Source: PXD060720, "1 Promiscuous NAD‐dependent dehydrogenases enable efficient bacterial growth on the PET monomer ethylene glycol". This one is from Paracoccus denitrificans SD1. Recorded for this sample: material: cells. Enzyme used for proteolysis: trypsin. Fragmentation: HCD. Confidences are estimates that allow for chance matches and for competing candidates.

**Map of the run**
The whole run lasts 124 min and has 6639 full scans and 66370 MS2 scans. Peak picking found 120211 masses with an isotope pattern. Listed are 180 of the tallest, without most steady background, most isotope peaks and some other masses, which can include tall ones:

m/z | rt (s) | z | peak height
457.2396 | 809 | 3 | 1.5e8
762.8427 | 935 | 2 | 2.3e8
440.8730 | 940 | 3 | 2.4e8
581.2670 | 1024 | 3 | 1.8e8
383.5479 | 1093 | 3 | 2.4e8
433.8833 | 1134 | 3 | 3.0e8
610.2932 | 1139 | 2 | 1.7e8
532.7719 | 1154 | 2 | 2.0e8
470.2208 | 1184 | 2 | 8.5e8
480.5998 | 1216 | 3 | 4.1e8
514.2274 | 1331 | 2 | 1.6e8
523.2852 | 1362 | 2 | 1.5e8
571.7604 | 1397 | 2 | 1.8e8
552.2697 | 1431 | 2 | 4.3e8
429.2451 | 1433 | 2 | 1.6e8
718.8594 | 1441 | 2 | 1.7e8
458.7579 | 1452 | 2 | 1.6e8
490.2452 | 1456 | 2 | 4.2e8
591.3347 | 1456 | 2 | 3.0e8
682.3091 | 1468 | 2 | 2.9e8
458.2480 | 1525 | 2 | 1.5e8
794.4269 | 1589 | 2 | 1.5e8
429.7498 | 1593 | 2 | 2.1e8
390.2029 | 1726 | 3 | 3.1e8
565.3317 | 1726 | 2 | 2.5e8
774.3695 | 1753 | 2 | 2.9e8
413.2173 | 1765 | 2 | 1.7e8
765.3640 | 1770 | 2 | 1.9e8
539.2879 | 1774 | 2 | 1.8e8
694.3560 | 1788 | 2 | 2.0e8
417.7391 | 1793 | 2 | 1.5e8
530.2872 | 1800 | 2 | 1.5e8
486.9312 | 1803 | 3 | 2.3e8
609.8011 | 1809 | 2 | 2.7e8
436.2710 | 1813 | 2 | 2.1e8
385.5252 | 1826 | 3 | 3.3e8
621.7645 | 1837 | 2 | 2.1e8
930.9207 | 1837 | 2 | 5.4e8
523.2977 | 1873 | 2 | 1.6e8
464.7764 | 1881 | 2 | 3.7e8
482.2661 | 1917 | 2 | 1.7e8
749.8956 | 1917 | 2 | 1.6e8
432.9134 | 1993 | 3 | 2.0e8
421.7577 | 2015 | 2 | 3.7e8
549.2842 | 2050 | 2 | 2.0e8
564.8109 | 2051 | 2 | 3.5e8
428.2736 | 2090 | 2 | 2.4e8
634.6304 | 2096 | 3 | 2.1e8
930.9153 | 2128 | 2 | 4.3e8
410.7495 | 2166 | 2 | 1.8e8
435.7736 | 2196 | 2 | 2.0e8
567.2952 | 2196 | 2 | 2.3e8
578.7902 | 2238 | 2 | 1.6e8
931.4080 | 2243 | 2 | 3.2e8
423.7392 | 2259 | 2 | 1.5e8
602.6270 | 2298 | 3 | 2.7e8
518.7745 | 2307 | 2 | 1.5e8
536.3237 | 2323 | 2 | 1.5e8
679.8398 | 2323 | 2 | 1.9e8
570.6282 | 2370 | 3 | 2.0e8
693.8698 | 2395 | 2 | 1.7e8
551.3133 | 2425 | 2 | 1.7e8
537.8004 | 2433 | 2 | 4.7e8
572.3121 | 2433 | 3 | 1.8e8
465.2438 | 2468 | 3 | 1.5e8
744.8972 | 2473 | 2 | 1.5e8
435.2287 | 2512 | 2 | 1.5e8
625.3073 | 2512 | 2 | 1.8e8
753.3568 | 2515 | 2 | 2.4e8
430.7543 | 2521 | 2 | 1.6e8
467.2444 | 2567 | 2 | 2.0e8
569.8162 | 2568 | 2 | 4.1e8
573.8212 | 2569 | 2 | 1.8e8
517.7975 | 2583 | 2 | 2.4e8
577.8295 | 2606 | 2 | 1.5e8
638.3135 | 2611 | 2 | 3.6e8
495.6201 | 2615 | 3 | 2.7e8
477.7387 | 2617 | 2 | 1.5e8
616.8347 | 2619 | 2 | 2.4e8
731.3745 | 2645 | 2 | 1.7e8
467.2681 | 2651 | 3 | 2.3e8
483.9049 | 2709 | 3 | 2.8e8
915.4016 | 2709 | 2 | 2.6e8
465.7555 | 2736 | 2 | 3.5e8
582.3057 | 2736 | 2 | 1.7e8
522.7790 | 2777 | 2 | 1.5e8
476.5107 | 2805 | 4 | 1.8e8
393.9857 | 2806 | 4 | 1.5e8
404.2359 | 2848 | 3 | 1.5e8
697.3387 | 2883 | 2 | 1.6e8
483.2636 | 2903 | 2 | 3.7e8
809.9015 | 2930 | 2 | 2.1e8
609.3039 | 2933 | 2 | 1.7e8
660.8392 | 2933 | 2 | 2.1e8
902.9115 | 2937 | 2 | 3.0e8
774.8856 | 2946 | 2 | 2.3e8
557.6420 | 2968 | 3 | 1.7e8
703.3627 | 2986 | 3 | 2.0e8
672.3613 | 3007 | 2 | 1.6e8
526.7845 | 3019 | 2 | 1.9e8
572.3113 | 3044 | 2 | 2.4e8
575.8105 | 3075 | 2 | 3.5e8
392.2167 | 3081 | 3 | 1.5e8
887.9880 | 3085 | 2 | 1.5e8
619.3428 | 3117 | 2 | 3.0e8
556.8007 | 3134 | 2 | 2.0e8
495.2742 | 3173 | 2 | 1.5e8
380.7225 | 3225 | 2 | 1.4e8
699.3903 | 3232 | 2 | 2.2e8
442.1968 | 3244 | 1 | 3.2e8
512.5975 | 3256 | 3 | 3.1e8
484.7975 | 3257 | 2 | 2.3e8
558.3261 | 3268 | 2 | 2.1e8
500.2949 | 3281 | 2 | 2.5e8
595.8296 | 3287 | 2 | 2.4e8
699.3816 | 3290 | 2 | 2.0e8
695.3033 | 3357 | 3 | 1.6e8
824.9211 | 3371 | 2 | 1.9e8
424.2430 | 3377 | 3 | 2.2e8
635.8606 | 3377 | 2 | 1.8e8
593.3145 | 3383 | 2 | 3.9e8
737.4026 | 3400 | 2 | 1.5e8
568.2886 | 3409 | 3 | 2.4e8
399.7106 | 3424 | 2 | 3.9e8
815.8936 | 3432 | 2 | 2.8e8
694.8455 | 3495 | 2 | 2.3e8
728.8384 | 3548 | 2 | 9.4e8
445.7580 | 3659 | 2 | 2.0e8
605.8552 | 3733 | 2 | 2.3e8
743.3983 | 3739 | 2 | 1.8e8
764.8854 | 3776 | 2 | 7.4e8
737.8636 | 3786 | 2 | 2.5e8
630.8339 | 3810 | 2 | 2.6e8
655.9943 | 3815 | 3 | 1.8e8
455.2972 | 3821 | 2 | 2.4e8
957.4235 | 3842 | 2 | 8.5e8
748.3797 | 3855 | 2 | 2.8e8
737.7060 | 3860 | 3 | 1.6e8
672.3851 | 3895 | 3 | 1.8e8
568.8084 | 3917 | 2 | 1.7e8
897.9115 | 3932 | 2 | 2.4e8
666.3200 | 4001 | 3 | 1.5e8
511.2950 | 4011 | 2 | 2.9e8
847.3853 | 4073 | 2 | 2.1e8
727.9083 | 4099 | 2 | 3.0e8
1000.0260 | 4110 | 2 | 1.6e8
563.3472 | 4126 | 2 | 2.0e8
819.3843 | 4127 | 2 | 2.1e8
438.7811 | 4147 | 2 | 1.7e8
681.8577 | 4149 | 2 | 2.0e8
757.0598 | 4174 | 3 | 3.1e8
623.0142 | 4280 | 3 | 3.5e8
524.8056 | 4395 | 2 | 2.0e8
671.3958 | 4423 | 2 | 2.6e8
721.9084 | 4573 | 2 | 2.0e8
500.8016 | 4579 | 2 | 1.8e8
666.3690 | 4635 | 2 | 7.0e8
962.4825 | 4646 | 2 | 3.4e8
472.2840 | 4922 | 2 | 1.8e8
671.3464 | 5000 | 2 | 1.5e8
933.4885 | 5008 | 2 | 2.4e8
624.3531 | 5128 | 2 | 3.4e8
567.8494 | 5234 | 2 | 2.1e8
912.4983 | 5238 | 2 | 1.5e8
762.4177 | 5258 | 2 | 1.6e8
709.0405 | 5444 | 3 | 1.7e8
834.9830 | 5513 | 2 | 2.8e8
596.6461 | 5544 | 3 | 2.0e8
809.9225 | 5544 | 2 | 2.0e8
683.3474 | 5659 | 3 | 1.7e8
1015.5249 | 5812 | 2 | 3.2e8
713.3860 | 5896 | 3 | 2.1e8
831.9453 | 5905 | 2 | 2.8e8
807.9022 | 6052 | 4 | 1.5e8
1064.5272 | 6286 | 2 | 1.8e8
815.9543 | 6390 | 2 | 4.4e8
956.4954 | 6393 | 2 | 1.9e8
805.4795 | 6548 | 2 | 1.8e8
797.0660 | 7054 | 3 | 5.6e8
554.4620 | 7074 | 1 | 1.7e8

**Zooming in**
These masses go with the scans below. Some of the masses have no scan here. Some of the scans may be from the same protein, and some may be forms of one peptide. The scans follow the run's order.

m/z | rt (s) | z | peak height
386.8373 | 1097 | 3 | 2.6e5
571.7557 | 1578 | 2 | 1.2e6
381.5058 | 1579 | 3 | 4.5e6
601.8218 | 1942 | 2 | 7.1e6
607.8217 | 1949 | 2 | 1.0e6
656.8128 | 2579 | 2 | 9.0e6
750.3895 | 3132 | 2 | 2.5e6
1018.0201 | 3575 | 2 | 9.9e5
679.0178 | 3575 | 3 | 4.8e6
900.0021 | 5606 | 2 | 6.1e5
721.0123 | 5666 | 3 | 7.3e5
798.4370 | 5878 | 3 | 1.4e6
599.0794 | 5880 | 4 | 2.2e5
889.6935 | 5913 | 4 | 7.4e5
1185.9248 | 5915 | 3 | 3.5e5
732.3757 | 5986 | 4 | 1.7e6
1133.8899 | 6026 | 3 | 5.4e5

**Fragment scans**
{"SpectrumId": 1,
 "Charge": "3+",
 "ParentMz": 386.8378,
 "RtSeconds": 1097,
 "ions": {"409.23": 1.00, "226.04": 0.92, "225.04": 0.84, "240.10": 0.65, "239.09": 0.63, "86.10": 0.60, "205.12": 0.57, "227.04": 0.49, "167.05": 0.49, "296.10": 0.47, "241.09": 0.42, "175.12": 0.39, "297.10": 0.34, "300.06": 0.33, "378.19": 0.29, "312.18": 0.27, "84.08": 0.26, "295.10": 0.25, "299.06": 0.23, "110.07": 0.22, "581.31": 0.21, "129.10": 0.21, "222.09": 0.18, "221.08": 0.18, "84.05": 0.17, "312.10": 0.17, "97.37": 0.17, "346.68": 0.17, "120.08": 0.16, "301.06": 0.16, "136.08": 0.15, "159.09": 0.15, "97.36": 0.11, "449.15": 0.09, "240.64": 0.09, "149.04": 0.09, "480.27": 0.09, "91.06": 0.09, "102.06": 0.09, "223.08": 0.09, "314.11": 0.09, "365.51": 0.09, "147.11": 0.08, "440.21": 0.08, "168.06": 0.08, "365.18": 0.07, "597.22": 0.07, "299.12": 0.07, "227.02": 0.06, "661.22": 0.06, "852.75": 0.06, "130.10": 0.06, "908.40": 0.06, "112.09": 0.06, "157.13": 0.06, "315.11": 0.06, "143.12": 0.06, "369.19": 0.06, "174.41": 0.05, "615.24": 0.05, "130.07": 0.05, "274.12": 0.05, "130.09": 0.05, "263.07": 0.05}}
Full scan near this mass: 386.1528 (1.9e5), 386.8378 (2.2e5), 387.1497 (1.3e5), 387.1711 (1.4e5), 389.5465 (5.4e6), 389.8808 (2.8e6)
Fragment assignments:
175.12,y1+ +R
312.18,y2+ +H
409.23,y3+ +P
205.12,y3++
480.27,y4+ +A
240.64,y4++
581.31,y5+ +T
263.07,b2+ +M[Oxidation]D
449.15,b3+ +W
346.68,y6-H2O++
440.21,y7-NH3++
615.24,b5-CH4SO+
661.22,b5-H2O+
84.05,imm. E-H2O
102.06,imm. E
110.07,imm. H
112.09,imm. R-NH3
159.09,imm. W
Match: M[Oxidation]DWETAPHR (very strong)
Source protein: Peptide chain release factor 2 (prfB, A1B318)

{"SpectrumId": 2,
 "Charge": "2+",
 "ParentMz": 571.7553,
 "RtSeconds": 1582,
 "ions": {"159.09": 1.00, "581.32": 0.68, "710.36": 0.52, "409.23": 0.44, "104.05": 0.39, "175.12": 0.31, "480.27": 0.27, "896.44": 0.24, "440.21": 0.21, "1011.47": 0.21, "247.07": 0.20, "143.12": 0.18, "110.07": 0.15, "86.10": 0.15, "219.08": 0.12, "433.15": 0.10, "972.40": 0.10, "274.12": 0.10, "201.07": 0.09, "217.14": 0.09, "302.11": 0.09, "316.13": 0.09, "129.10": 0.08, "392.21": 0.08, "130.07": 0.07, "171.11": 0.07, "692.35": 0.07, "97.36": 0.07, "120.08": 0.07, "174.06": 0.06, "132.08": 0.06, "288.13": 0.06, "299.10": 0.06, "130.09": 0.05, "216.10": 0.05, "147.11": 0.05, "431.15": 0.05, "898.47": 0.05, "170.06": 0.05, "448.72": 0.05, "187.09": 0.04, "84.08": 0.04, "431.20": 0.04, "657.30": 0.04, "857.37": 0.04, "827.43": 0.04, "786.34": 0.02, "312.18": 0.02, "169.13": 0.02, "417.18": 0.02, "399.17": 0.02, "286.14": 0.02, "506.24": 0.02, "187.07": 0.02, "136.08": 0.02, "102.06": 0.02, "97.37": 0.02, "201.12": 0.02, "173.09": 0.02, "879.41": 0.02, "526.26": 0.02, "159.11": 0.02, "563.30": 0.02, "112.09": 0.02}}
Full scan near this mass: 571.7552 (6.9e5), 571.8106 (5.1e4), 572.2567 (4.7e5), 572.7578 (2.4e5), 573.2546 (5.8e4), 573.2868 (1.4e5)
Relative to scan 1, the neutral mass is about 16.00 Da lighter. Shared peaks include scan 1's y1+, y2+, y3+, y4+ and y5+. Moved by the same mass: scan 1's b2+ to 247.07, b3+ to 433.15.
Fragment assignments:
175.12,y1+ +R
312.18,y2+ +H
409.23,y3+ +P
480.27,y4+ +A
581.32,y5+ +T
710.36,y6+ +E
896.44,y7+ +W
448.72,y7++
1011.47,y8+ +D
506.24,y8++
247.07,b2+ +MD
433.15,b3+ +W
392.21,y3-NH3+
563.30,y5-H2O+
692.35,y6-H2O+
879.41,y7-NH3+
440.21,y7-NH3++
219.08,a2+
173.09,internal-TA
274.12,internal-DW-CO
288.13,internal-WE-CO
302.11,internal-DW
316.13,internal-WE
399.17,internal-WET-H2O
417.18,internal-WET
431.15,internal-DWE
102.06,imm. E
104.05,imm. M
110.07,imm. H
112.09,imm. R-NH3
159.09,imm. W
Match: MDWETAPHR (very strong)
Source protein: Peptide chain release factor 2 (prfB, A1B318)

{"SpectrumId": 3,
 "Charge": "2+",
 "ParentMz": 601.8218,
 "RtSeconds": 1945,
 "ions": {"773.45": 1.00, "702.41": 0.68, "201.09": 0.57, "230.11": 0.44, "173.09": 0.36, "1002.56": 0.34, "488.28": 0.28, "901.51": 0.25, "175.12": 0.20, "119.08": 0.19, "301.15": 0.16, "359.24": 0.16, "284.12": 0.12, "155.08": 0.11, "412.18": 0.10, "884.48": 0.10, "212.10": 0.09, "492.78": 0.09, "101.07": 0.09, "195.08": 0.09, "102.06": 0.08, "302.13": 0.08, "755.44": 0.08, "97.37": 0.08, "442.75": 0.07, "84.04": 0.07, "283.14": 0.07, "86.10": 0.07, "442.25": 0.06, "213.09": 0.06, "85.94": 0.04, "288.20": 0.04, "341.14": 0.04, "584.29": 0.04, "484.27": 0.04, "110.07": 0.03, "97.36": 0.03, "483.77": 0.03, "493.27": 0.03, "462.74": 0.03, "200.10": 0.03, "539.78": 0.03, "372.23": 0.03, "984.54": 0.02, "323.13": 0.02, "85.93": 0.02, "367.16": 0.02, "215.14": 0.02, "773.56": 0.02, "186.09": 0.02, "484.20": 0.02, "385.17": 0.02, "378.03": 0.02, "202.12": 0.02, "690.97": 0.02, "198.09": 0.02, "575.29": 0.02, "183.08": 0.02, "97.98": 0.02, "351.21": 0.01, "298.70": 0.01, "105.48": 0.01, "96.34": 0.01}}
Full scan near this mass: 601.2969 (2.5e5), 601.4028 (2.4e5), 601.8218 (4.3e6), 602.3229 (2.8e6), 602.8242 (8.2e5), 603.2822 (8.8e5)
Fragment assignments:
175.12,y1+ +R
288.20,y2+ +I
359.24,y3+ +A
488.28,y4+ +E
702.41,y6+ +TI
773.45,y7+ +A
901.51,y8+ +Q
1002.56,y9+ +T
201.09,b2+ +AE
302.13,b3+ +T
755.44,y7-H2O+
884.48,y8-NH3+
442.25,y8-H2O++
984.54,y9-H2O+
492.78,y9-H2O++
493.27,y9-NH3++
183.08,b2-H2O+
284.12,b3-H2O+
412.18,b4-H2O+
484.20,b5-NH3+
173.09,a2+
200.10,internal-QA
202.12,internal-TQ-CO
212.10,internal-TQ-H2O
215.14,internal-TI
230.11,internal-TQ
283.14,internal-TQA-H2O
301.15,internal-TQA
84.04,imm. E-H2O
86.10,imm. L/I
101.07,imm. Q
102.06,imm. E
Match: AETQATIEAIR (very strong)
Source protein: Peptide chain release factor 2 (prfB, A1B318)

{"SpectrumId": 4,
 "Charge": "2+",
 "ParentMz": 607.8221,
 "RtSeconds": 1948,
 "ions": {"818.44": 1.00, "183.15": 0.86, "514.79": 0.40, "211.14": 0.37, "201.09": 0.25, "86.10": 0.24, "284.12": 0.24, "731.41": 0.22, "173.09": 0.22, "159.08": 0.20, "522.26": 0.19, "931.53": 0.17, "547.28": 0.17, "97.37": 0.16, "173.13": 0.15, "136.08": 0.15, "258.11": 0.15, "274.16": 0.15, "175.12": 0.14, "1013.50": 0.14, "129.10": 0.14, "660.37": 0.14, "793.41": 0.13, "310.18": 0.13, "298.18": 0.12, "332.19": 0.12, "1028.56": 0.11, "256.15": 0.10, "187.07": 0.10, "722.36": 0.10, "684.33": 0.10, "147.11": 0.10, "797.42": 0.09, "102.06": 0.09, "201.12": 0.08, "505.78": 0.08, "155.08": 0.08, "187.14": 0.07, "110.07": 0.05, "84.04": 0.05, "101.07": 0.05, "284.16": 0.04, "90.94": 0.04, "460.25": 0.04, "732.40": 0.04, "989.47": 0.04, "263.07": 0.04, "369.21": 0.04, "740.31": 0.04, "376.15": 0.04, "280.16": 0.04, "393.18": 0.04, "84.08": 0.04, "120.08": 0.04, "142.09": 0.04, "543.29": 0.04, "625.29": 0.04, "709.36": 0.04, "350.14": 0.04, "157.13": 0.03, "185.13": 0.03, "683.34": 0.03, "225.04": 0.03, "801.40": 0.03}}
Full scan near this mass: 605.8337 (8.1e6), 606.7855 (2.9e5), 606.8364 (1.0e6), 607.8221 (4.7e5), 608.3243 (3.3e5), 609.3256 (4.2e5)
Fragment assignments:
147.11,y1+ +K
332.19,y3+ +GQ
460.25,y4+ +Q
547.28,y5+ +S
660.37,y6+ +L
731.41,y7+ +A
818.44,y8+ +S
931.53,y9+ +I
1028.56,y10+ +P
514.79,y10++
187.07,b2+ +DA
284.12,b3+ +P
129.10,y1-H2O+
801.40,y8-NH3+
505.78,y10-H2O++
159.08,a2+
280.16,internal-PIS-H2O
298.18,internal-PIS
369.21,internal-APIS
84.04,imm. Q-NH3
84.08,imm. K-NH3
86.10,imm. L/I
101.07,imm. Q
Match: DAPISALSQGQK (very strong)
Source protein: ABC transporter related protein (Pden_5031, A1BC47)

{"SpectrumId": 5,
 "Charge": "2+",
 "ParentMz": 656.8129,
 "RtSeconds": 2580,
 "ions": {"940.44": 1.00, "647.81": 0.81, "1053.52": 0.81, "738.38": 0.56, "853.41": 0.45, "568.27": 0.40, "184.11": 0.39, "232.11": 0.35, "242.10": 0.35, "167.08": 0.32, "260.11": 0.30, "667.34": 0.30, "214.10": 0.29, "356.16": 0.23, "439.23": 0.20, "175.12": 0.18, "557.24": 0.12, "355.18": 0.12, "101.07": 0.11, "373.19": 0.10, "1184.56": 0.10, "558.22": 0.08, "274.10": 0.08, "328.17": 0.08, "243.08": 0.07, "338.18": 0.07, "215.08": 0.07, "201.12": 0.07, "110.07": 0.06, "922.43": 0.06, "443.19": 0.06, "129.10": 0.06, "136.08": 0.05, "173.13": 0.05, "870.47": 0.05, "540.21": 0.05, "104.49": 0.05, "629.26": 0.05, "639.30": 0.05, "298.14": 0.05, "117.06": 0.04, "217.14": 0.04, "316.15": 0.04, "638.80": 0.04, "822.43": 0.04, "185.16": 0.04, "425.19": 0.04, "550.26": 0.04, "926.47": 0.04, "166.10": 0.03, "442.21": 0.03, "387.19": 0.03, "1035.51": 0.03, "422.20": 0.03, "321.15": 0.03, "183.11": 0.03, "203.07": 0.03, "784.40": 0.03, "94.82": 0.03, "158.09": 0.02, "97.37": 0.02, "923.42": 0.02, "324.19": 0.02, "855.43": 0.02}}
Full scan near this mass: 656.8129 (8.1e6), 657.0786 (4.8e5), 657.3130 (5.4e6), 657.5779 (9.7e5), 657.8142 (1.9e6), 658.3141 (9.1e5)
Fragment assignments:
175.12,y1+ +R
338.18,y2+ +Y
439.23,y3+ +T
568.27,y4+ +E
667.34,y5+ +V
738.38,y6+ +A
853.41,y7+ +D
940.44,y8+ +S
1053.52,y9+ +L
1184.56,y10+ +M
260.11,b2+ +QM
373.19,b3+ +L
158.09,y1-NH3+
321.15,y2-NH3+
422.20,y3-NH3+
550.26,y4-H2O+
922.43,y8-H2O+
1035.51,y9-H2O+
242.10,b2-H2O+
243.08,b2-NH3+
355.18,b3-H2O+
356.16,b3-NH3+
442.21,b4-H2O+
443.19,b4-NH3+
557.24,b5-H2O+
558.22,b5-NH3+
629.26,b6-NH3+
101.07,a1+
232.11,a2+
647.81,prec-H2O++
173.13,internal-LS-CO
183.11,internal-LS-H2O
201.12,internal-LS
203.07,internal-SD
274.10,internal-SDA
298.14,internal-LSD-H2O
316.15,internal-LSD
387.19,internal-LSDA
136.08,imm. Y
Match: QMLSDAVETYR (very strong)
Source protein: Peptide chain release factor 2 (prfB, A1B318)

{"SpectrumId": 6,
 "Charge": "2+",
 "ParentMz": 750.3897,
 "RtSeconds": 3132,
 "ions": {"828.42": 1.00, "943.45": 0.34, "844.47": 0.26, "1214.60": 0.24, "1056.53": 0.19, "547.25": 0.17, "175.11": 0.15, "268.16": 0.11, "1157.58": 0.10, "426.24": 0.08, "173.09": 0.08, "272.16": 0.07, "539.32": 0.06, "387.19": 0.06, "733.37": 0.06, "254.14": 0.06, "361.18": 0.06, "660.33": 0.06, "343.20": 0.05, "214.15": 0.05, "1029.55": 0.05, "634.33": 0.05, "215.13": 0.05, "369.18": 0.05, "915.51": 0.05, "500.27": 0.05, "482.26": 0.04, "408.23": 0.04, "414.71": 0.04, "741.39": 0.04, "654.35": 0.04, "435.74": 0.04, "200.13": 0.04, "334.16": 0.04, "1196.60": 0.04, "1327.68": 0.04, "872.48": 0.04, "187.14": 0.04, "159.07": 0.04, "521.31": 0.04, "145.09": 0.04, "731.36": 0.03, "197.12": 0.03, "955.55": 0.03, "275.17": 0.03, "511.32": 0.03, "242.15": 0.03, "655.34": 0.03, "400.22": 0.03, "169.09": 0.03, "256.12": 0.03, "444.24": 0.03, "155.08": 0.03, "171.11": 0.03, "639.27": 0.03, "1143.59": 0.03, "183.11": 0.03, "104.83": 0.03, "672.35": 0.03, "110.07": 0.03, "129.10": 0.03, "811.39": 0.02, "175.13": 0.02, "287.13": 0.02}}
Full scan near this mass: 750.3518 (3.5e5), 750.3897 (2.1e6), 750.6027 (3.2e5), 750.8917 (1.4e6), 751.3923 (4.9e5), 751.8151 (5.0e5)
Fragment assignments:
361.18,y3+ +GER
547.25,y5+ +GE
660.33,y6+ +I
731.36,y7+ +A
828.42,y8+ +P
414.71,y8++
943.45,y9+ +D
1056.53,y10+ +L
1157.58,y11+ +T
1214.60,y12+ +G
1327.68,y13+ +L
343.20,b4+
444.24,b5+ +T
672.35,b7+ +LD
1196.60,b13+
811.39,y8-NH3+
655.34,y13-H2O++
426.24,b5-H2O+
539.32,b6-H2O+
654.35,b7-H2O+
741.39,prec-H2O++
272.16,internal-TLG
387.19,internal-GTLD
Match: ATLGTLDPAIGEGER (very strong)
Source protein: Precorrin-4 C11-methyltransferase (Pden_2540, A1B533)
Likely interfering peptide: EDLNNAPIGTGPFR/2 at m/z 750.87, with y6+ 634.33, y8+ 844.47, y9+ 915.51, y10+ 1029.55, y11+ 1143.59

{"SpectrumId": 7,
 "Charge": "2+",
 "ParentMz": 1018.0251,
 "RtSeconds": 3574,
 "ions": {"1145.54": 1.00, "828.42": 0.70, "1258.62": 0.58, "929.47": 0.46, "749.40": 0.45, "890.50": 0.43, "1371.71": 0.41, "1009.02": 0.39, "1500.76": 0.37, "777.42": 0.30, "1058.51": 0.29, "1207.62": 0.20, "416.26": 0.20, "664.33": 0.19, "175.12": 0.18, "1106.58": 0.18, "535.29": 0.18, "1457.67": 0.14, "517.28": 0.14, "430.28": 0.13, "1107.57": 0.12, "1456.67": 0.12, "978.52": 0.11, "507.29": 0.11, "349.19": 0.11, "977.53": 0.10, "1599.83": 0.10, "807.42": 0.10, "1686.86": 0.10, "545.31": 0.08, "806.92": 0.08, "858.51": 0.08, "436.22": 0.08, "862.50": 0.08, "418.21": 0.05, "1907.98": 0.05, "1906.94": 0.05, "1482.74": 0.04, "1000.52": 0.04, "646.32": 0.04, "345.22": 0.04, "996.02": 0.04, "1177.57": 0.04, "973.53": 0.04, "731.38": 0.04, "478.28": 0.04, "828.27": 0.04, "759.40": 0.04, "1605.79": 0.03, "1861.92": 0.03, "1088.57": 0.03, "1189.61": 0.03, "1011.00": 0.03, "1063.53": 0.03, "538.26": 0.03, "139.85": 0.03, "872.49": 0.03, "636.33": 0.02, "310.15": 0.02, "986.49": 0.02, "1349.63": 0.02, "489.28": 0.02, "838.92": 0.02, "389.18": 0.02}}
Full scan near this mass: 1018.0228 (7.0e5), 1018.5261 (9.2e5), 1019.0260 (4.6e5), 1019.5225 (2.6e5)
Fragment assignments:
175.12,y1+ +R
345.22,y3+ +GI
416.26,y4+ +A
545.31,y5+ +E
828.42,y8+ +PGE
929.47,y9+ +T
1058.51,y10+ +E
1145.54,y11+ +S
1258.62,y12+ +L
1371.71,y13+ +L
1500.76,y14+ +E
1599.83,y15+ +V
1686.86,y16+ +S
1906.94,y18+ +GY
349.19,b3+ +KGY
436.22,b4+ +S
535.29,b5+ +V
664.33,b6+ +E
777.42,b7+ +L
890.50,b8+ +L
977.53,b9+ +S
1106.58,b10+ +E
1207.62,b11+ +T
1482.74,y14-H2O+
418.21,b4-H2O+
517.28,b5-H2O+
646.32,b6-H2O+
759.40,b7-H2O+
872.49,b8-H2O+
1088.57,b10-H2O+
1189.61,b11-H2O+
507.29,a5+
636.33,a6+
862.50,a8+
1009.02,prec-H2O++
978.52,b9+ M+1
Match: KGYSVELLSETPGEEAGIR (very strong)
Source protein: Peptide chain release factor 2 (prfB, A1B318)

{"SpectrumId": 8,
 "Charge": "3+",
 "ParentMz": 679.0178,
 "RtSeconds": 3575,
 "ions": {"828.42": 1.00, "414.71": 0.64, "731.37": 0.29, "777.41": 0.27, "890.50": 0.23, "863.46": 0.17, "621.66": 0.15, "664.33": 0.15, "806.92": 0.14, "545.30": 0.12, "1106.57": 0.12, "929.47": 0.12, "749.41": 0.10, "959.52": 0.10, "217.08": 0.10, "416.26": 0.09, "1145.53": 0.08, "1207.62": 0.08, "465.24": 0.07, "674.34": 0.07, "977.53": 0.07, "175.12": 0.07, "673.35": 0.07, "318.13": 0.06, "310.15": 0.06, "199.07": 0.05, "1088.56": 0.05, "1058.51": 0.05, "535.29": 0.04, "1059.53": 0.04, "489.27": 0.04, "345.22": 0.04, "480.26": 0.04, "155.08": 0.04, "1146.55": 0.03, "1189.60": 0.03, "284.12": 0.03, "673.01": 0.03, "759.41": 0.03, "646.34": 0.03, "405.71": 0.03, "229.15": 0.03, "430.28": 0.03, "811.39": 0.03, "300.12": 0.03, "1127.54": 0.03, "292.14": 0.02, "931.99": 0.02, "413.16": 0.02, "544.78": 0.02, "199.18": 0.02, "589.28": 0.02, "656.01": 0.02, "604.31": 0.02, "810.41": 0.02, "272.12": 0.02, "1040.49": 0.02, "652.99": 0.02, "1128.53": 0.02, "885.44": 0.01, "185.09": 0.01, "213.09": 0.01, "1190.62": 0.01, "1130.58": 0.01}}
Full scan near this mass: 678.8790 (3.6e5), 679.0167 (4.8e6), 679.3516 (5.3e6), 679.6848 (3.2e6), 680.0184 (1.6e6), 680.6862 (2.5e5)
The same neutral mass as scan 7, in a different charge state and at about the same time. Shared peaks include scan 7's y1+, y3+, y4+, y5+, y8+, y9+, y10+ and y11+.
Fragment assignments:
175.12,y1+ +R
345.22,y3+ +GI
416.26,y4+ +A
545.30,y5+ +E
674.34,y6+ +E
731.37,y7+ +G
828.42,y8+ +P
414.71,y8++
929.47,y9+ +T
465.24,y9++
1058.51,y10+ +E
1145.53,y11+ +S
535.29,b5+
664.33,b6+ +E
777.41,b7+ +L
890.50,b8+ +L
977.53,b9+ +S
489.27,b9++
1106.57,b10+ +E
1207.62,b11+ +T
604.31,b11++
811.39,y8-NH3+
405.71,y8-H2O++
1040.49,y10-H2O+
759.41,b7-H2O+
959.52,b9-H2O+
480.26,b9-H2O++
1088.56,b10-H2O+
544.78,b10-H2O++
1189.60,b11-H2O+
673.01,prec-H2O+++
673.35,prec-NH3+++
155.08,internal-PG
199.07,internal-SE-H2O
217.08,internal-SE
284.12,internal-PGE
300.12,internal-SET-H2O
318.13,internal-SET
413.16,internal-PGEE
Match: KGYSVELLSETPGEEAGIR (very strong)
Source protein: Peptide chain release factor 2 (prfB, A1B318)

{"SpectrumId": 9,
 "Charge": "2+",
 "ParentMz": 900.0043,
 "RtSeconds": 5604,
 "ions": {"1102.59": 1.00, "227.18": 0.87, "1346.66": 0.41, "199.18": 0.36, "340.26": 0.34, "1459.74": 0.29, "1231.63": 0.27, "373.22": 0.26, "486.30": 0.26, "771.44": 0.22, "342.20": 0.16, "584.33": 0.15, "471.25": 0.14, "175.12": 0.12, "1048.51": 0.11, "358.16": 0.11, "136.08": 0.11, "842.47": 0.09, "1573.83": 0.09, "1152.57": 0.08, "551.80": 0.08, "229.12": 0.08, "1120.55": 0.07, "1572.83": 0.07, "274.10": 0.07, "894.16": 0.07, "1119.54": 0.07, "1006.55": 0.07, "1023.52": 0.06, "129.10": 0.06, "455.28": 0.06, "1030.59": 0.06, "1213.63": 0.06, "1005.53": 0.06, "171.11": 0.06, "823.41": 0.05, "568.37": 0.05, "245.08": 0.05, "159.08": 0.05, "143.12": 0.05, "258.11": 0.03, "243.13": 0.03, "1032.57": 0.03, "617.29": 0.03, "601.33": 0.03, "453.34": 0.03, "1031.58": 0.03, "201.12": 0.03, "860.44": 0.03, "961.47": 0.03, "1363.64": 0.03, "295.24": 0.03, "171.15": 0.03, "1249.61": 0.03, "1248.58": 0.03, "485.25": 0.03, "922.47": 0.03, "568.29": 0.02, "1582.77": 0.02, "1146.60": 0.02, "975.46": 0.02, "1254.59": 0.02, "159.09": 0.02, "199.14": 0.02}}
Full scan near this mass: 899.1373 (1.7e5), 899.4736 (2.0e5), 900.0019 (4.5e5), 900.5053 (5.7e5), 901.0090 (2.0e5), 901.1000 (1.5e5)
Fragment assignments:
175.12,y1+ +R
373.22,y3+ +PT
486.30,y4+ +I
601.33,y5+ +D
771.44,y7+ +GL
842.47,y8+ +A
1005.53,y9+ +Y
1102.59,y10+ +P
551.80,y10++
1231.63,y11+ +E
1346.66,y12+ +D
1459.74,y13+ +L
1572.83,y14+ +I
227.18,b2+ +LL
340.26,b3+ +I
453.34,b4+ +L
568.37,b5+ +D
1213.63,y11-H2O+
199.18,a2+
143.12,internal-GL-CO
171.11,internal-GL
201.12,internal-LD-CO
229.12,internal-LD
245.08,internal-DE
342.20,internal-ILD
358.16,internal-LDE
455.28,internal-LILD
471.25,internal-ILDE
617.29,internal-PYAGLD
136.08,imm. Y
1006.55,y9+ M+1
1573.83,y14+ M+1
Match: LLILDEPYAGLDIPTR (very strong)
Source protein: ABC transporter related protein (Pden_5031, A1BC47)

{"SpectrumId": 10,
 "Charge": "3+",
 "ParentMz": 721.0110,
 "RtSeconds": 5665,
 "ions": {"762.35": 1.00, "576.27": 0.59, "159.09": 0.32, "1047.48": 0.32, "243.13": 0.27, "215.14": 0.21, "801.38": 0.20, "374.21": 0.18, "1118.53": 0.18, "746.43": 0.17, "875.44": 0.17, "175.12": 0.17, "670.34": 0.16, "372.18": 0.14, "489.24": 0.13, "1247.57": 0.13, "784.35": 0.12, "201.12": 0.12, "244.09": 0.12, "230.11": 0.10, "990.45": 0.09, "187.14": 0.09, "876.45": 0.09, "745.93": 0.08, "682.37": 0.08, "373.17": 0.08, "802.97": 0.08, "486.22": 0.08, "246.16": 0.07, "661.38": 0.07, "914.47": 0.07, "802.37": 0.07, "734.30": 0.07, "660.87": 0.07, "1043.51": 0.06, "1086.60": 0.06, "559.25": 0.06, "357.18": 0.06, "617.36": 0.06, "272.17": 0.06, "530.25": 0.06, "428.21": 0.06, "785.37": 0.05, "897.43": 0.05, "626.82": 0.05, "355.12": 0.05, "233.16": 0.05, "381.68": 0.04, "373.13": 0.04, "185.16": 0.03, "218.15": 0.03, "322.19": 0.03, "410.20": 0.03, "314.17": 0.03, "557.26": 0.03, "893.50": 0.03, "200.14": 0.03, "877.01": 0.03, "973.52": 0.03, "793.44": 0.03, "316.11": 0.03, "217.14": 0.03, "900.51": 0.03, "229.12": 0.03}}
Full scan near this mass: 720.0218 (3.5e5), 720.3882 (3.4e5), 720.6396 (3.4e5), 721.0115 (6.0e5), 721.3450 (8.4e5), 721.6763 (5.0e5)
Fragment assignments:
175.12,y1+ +R
246.16,y2+ +A
374.21,y3+ +Q
489.24,y4+ +D
576.27,y5+ +S
762.35,y6+ +W
381.68,y6++
875.44,y7+ +I
1047.48,y9+ +GD
1118.53,y10+ +A
1247.57,y11+ +E
243.13,b2+ +LE
372.18,b3+ +E
670.34,b6+ +LNA
801.38,b7+ +M
914.47,b8+ +I
1043.51,b9+ +E
559.25,y5-NH3+
373.17,y6-NH3++
784.35,b7-NH3+
897.43,b8-NH3+
215.14,a2+
201.12,internal-DI-CO
229.12,internal-DI
244.09,internal-DQ
314.17,internal-IEA
357.18,internal-ELN
428.21,internal-ELNA
486.22,internal-EELN
159.09,imm. W
Match: LEELNAMIEAGDIWSDQAR (very strong)
Source protein: Peptide chain release factor 2 (prfB, A1B318)

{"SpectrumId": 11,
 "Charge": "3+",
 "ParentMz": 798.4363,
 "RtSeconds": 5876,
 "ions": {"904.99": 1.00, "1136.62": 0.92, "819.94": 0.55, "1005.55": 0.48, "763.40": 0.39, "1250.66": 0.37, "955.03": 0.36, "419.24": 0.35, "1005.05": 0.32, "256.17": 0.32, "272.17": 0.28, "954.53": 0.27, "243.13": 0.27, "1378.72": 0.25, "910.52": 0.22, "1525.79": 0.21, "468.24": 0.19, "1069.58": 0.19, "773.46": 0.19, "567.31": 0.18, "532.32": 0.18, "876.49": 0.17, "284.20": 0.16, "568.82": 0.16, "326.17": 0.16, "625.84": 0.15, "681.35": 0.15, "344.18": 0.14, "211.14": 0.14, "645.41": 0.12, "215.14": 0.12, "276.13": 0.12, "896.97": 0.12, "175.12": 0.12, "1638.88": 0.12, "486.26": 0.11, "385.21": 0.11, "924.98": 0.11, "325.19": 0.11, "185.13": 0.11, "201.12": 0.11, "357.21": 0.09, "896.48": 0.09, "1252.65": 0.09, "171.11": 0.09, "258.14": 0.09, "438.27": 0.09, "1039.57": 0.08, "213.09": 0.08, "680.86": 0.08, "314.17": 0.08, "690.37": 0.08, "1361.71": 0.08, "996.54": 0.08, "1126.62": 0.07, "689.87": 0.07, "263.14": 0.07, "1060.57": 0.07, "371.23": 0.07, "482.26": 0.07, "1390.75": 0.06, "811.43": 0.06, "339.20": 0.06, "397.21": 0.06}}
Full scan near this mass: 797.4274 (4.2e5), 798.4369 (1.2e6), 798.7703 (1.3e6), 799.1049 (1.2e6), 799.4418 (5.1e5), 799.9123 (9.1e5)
Fragment assignments:
175.12,y1+ +R
272.17,y2+ +P
419.24,y3+ +F
532.32,y4+ +I
645.41,y5+ +I
773.46,y6+ +Q
910.52,y7+ +H
1039.57,y8+ +E
1136.62,y9+ +P
568.82,y9++
1250.66,y10+ +N
625.84,y10++
1378.72,y11+ +Q
689.87,y11++
1525.79,y12+ +F
763.40,y12++
1638.88,y13+ +L
819.94,y13++
876.49,y14++ +I
904.99,y15++ +G
954.53,y16++ +V
1005.05,y17++ +T
1069.58,y18++ +E
256.17,b3+ +AAL
385.21,b4+ +E
486.26,b5+ +T
1361.71,y11-NH3+
680.86,y11-H2O++
681.35,y11-NH3++
811.43,y13-NH3++
896.48,y15-NH3++
996.54,y17-NH3++
1060.57,y18-H2O++
468.24,b5-H2O+
567.31,b6-H2O+
1126.62,b11-NH3+
357.21,a4+
171.11,internal-GI
185.13,internal-AL
201.12,internal-TV
215.14,internal-LE-CO
243.13,internal-LE
258.14,internal-TVG
276.13,internal-FQ
284.20,internal-GIL
314.17,internal-ALE
326.17,internal-LET-H2O
344.18,internal-LET
371.23,internal-TVGI
690.37,y11++ M+1
896.97,y15-NH3++ M+1
955.03,y16++ M+1
1005.55,y17++ M+1
Match: AALETVGILFQNPEHQIIFPR (very strong)
Source protein: ABC transporter related protein (Pden_5031, A1BC47)

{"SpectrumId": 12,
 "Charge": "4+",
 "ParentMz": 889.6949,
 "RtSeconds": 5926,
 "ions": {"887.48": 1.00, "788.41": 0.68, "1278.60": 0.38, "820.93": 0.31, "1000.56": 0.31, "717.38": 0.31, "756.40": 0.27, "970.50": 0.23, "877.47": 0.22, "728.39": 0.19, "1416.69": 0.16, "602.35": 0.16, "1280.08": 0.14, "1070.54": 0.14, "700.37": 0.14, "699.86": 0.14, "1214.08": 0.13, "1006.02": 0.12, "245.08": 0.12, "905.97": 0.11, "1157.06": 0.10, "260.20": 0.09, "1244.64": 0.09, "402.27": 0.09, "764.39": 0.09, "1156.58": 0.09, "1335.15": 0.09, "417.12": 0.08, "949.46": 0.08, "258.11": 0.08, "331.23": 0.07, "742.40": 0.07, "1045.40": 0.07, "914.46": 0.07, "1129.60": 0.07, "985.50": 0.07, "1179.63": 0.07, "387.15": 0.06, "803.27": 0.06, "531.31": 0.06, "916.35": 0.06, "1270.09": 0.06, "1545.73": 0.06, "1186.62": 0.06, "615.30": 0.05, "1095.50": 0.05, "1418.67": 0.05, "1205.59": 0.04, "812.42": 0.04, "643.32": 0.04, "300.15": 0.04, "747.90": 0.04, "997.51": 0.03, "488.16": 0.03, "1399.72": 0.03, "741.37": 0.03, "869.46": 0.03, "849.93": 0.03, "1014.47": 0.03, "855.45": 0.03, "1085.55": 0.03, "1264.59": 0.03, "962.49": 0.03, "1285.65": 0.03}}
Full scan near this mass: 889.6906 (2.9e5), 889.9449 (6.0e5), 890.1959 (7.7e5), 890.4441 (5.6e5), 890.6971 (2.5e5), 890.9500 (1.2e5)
Fragment assignments:
260.20,y2+ +LK
331.23,y3+ +A
402.27,y4+ +A
531.31,y5+ +E
602.35,y6+ +A
717.38,y7+ +D
788.41,y8+ +A
887.48,y9+ +V
1000.56,y10+ +I
1129.60,y11+ +E
1244.64,y12+ +D
1416.69,y14+ +GD
1545.73,y15+ +E
615.30,b5+
728.39,b6+ +L
1085.55,b9+ +KDN
1156.58,b10+ +A
643.32,b11++ +E
699.86,b12++ +L
756.40,b13++ +I
820.93,b14++ +E
877.47,b15++ +L
905.97,b16++ +G
970.50,b17++ +E
1006.02,b18++ +A
1070.54,b19++ +E
1214.08,b22++ +GDD
1278.60,b23++ +E
1335.15,b24++ +I
869.46,y9-H2O+
949.46,y19-H2O++
1014.47,y20-NH3++
747.90,b13-NH3++
812.42,b14-NH3++
997.51,b18-NH3++
1270.09,b23-NH3++
245.08,internal-DE
258.11,internal-GEA
300.15,internal-ELG
387.15,internal-GEAE
417.12,internal-EGDD
700.37,b12++ M+1
Match: RIESELKDNAELIELGEAEGDDEIVADAEAALK (very strong)
Source protein: Peptide chain release factor 2 (prfB, A1B318)

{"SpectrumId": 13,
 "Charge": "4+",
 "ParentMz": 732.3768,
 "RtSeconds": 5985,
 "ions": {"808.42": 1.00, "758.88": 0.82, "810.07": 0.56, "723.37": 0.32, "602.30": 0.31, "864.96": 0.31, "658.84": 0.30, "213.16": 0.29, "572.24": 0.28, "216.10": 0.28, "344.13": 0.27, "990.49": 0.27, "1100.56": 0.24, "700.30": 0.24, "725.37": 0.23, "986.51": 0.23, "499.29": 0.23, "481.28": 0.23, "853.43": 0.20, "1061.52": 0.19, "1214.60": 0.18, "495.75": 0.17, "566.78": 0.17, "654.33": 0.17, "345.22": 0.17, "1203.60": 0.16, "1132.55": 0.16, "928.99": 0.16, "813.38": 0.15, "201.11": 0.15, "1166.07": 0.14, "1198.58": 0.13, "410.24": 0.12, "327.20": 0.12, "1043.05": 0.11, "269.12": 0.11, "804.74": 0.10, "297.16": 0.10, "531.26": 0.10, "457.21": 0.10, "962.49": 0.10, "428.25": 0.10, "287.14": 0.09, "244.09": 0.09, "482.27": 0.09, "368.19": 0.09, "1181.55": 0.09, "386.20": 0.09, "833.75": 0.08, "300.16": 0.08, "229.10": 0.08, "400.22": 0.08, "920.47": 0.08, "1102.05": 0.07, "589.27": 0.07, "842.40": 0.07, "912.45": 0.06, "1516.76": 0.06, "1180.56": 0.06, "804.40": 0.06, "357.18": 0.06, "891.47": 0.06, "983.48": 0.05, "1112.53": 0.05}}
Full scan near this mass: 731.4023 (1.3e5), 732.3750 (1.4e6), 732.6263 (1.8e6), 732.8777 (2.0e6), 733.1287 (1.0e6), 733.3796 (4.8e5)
Fragment assignments:
345.22,y3+ +VAR
654.33,y6+ +GHD
725.37,y7+ +A
853.43,y8+ +Q
990.49,y9+ +H
495.75,y9++
1061.52,y10+ +A
531.26,y10++
1132.55,y11+ +A
566.78,y11++
1203.60,y12+ +A
602.30,y12++
658.84,y13++ +I
723.37,y14++ +E
1516.76,y15+ +A
758.88,y15++
808.42,y16++ +V
864.96,y17++ +I
928.99,y18++ +Q
986.51,y19++ +D
1043.05,y20++ +L
1100.56,y21++ +D
1166.07,y22++ +M
1214.60,y23++ +P
810.07,y23+++
833.75,y24+++ +A
213.16,b2+ +IV
327.20,b3+ +N
428.25,b4+ +T
499.29,b5+ +A
842.40,b8+ +PMD
1198.58,b11+ +LDQ
920.47,y18-NH3++
410.24,b4-H2O+
481.28,b5-H2O+
1180.56,b11-H2O+
1181.55,b11-NH3+
201.11,internal-PM-CO
216.10,internal-NT
229.10,internal-PM
244.09,internal-DQ
269.12,internal-NTA-H2O
287.14,internal-NTA
300.16,internal-VAE
344.13,internal-PMD
357.18,internal-LDQ
386.20,internal-VNTA
572.24,internal-PMDLD
700.30,internal-PMDLDQ
Match: IVNTAPMDLDQIVAEIAAAHQAGHDVAR (very strong)
Source protein: Precorrin-4 C11-methyltransferase (Pden_2540, A1B533)

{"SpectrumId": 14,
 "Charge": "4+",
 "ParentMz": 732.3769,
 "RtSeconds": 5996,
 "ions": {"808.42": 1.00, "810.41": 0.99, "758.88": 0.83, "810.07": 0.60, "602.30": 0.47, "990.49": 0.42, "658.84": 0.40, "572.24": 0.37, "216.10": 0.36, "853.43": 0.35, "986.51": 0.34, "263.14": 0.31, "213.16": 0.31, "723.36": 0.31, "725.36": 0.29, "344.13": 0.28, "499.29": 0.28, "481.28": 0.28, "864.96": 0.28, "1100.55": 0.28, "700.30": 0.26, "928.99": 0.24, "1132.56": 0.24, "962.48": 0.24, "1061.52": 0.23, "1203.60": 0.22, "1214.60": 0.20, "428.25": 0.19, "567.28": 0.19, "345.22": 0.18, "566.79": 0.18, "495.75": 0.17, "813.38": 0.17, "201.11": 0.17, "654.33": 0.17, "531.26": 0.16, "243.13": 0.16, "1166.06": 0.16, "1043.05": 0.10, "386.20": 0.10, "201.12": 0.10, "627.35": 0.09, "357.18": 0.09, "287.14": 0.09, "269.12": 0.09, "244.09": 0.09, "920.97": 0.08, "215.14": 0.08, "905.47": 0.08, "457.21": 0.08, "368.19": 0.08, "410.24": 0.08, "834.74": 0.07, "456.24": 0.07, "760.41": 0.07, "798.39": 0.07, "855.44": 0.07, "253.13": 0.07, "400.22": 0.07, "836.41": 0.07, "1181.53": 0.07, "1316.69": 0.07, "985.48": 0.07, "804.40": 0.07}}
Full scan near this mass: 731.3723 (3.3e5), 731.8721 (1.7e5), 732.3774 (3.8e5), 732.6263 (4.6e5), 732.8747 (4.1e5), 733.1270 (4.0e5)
Same precursor as scan 13 and at about the same time. Recurring here: scan 13's y17++, y18++, y19++, y20++, y21++, y22++, y23++ and y23+++.
Fragment assignments:
345.22,y3+ +VAR
654.33,y6+ +GHD
725.36,y7+ +A
853.43,y8+ +Q
990.49,y9+ +H
495.75,y9++
1061.52,y10+ +A
531.26,y10++
1132.56,y11+ +A
566.79,y11++
1203.60,y12+ +A
602.30,y12++
1316.69,y13+ +I
658.84,y13++
723.36,y14++ +E
758.88,y15++ +A
808.42,y16++ +V
864.96,y17++ +I
928.99,y18++ +Q
986.51,y19++ +D
1043.05,y20++ +L
1100.55,y21++ +D
1166.06,y22++ +M
1214.60,y23++ +P
810.07,y23+++
905.47,y26+++ +NTA
213.16,b2+ +IV
428.25,b4+ +NT
499.29,b5+ +A
836.41,y8-NH3+
410.24,b4-H2O+
481.28,b5-H2O+
1181.53,b11-NH3+
215.14,internal-EI-CO
216.10,internal-NT
243.13,internal-EI
244.09,internal-DQ
269.12,internal-NTA-H2O
287.14,internal-NTA
344.13,internal-PMD
357.18,internal-LDQ
386.20,internal-VNTA
456.24,internal-DQIV
457.21,internal-PMDL
572.24,internal-PMDLD
700.30,internal-PMDLDQ
810.41,y23+++ M+1
Match: IVNTAPMDLDQIVAEIAAAHQAGHDVAR (very strong)
Source protein: Precorrin-4 C11-methyltransferase (Pden_2540, A1B533)

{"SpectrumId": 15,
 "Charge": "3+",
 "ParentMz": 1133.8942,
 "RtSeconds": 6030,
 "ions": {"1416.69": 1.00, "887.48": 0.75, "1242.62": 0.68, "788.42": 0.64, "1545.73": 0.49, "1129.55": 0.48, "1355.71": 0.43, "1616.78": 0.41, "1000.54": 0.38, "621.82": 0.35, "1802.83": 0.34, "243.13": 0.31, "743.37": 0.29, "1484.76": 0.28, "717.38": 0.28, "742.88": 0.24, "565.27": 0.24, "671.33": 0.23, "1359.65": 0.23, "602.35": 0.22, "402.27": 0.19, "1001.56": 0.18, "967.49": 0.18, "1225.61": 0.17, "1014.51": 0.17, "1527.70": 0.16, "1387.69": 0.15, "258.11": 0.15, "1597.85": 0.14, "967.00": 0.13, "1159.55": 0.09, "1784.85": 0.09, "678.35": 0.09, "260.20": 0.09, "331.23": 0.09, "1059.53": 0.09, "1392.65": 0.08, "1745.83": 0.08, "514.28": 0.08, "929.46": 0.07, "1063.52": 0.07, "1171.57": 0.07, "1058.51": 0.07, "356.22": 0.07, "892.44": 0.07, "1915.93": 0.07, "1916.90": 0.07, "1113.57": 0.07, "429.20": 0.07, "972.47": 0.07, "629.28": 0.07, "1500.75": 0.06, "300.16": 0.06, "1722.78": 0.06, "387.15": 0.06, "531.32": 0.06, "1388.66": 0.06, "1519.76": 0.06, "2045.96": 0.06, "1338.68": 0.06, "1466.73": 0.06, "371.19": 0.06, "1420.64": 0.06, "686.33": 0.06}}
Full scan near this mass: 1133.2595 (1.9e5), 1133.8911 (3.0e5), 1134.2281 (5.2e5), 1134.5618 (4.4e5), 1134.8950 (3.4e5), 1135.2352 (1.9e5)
Relative to scan 12, this peptide measures about 156.09 Da lighter. The peaks in common include that scan's y4+, y5+, y6+, y7+, y8+, y9+, y14+ and y15+. Moved by the same mass, divided by the ion's charge: that scan's b9+ to 929.46 (b8+ here), b11++ to 565.27 (b10++ here), b12++ to 621.82 (b11++ here), b13++ to 678.35 (b12++ here), b14++ to 742.88 (b13++ here).
Fragment assignments:
260.20,y2+ +LK
331.23,y3+ +A
402.27,y4+ +A
531.32,y5+ +E
602.35,y6+ +A
717.38,y7+ +D
788.42,y8+ +A
887.48,y9+ +V
1359.65,y13+
1416.69,y14+ +G
1545.73,y15+ +E
1616.78,y16+ +A
1745.83,y17+ +E
1802.83,y18+ +G
1915.93,y19+ +L
243.13,b2+ +IE
929.46,b8+
1129.55,b10+ +AE
565.27,b10++
1242.62,b11+ +L
621.82,b11++
1355.71,b12+ +I
678.35,b12++
1484.76,b13+ +E
742.88,b13++
1597.85,b14+ +L
892.44,b16++ +GE
671.33,y13-H2O++
1527.70,y15-H2O+
1784.85,y18-H2O+
1225.61,b11-NH3+
1338.68,b12-NH3+
1466.73,b13-H2O+
258.11,internal-GEA
300.16,internal-ELG
356.22,internal-ELI
371.19,internal-LGEA
387.15,internal-GEAE
743.37,b13++ M+1
Match: IESELKDNAELIELGEAEGDDEIVADAEAALK (very strong)
Source protein: Peptide chain release factor 2 (prfB, A1B318)

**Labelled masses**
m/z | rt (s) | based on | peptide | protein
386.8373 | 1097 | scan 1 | M[Oxidation]DWETAPHR | prfB
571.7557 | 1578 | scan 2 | MDWETAPHR | prfB
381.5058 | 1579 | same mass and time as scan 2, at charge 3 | MDWETAPHR | prfB
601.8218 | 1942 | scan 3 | AETQATIEAIR | prfB
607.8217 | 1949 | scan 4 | DAPISALSQGQK | ABC transporter related protein (A1BC47)
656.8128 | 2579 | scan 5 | QMLSDAVETYR | prfB
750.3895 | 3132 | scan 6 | ATLGTLDPAIGEGER | Precorrin-4 C11-methyltransferase (A1B533)
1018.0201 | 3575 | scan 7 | KGYSVELLSETPGEEAGIR | prfB
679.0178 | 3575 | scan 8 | KGYSVELLSETPGEEAGIR | prfB
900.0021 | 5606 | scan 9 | LLILDEPYAGLDIPTR | ABC transporter related protein (A1BC47)
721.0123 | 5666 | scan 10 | LEELNAMIEAGDIWSDQAR | prfB
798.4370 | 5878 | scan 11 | AALETVGILFQNPEHQIIFPR | ABC transporter related protein (A1BC47)
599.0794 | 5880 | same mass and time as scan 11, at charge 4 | AALETVGILFQNPEHQIIFPR | ABC transporter related protein (A1BC47)
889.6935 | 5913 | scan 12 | RIESELKDNAELIELGEAEGDDEIVADAEAALK | prfB
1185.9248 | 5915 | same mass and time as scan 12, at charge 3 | RIESELKDNAELIELGEAEGDDEIVADAEAALK | prfB
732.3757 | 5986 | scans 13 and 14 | IVNTAPMDLDQIVAEIAAAHQAGHDVAR | Precorrin-4 C11-methyltransferase (A1B533)
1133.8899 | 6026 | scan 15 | IESELKDNAELIELGEAEGDDEIVADAEAALK | prfB

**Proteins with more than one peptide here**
- Scans 1, 2, 3, 5, 7, 8, 10, 12 and 15: 7 peptides of Peptide chain release factor 2 (prfB, A1B318). These scans cover residues 30-40, 50-77, 86-129 and 184-202 of its 402 residues.
- Scans 4, 9 and 11: 3 peptides of ABC transporter related protein (Pden_5031, A1BC47). These scans cover residues 102-122, 159-170 and 185-200 of its 269 residues.
- Scans 6, 13 and 14: 2 peptides of Precorrin-4 C11-methyltransferase (Pden_2540, A1B533). These scans cover residues 51-78 and 203-217 of its 257 residues.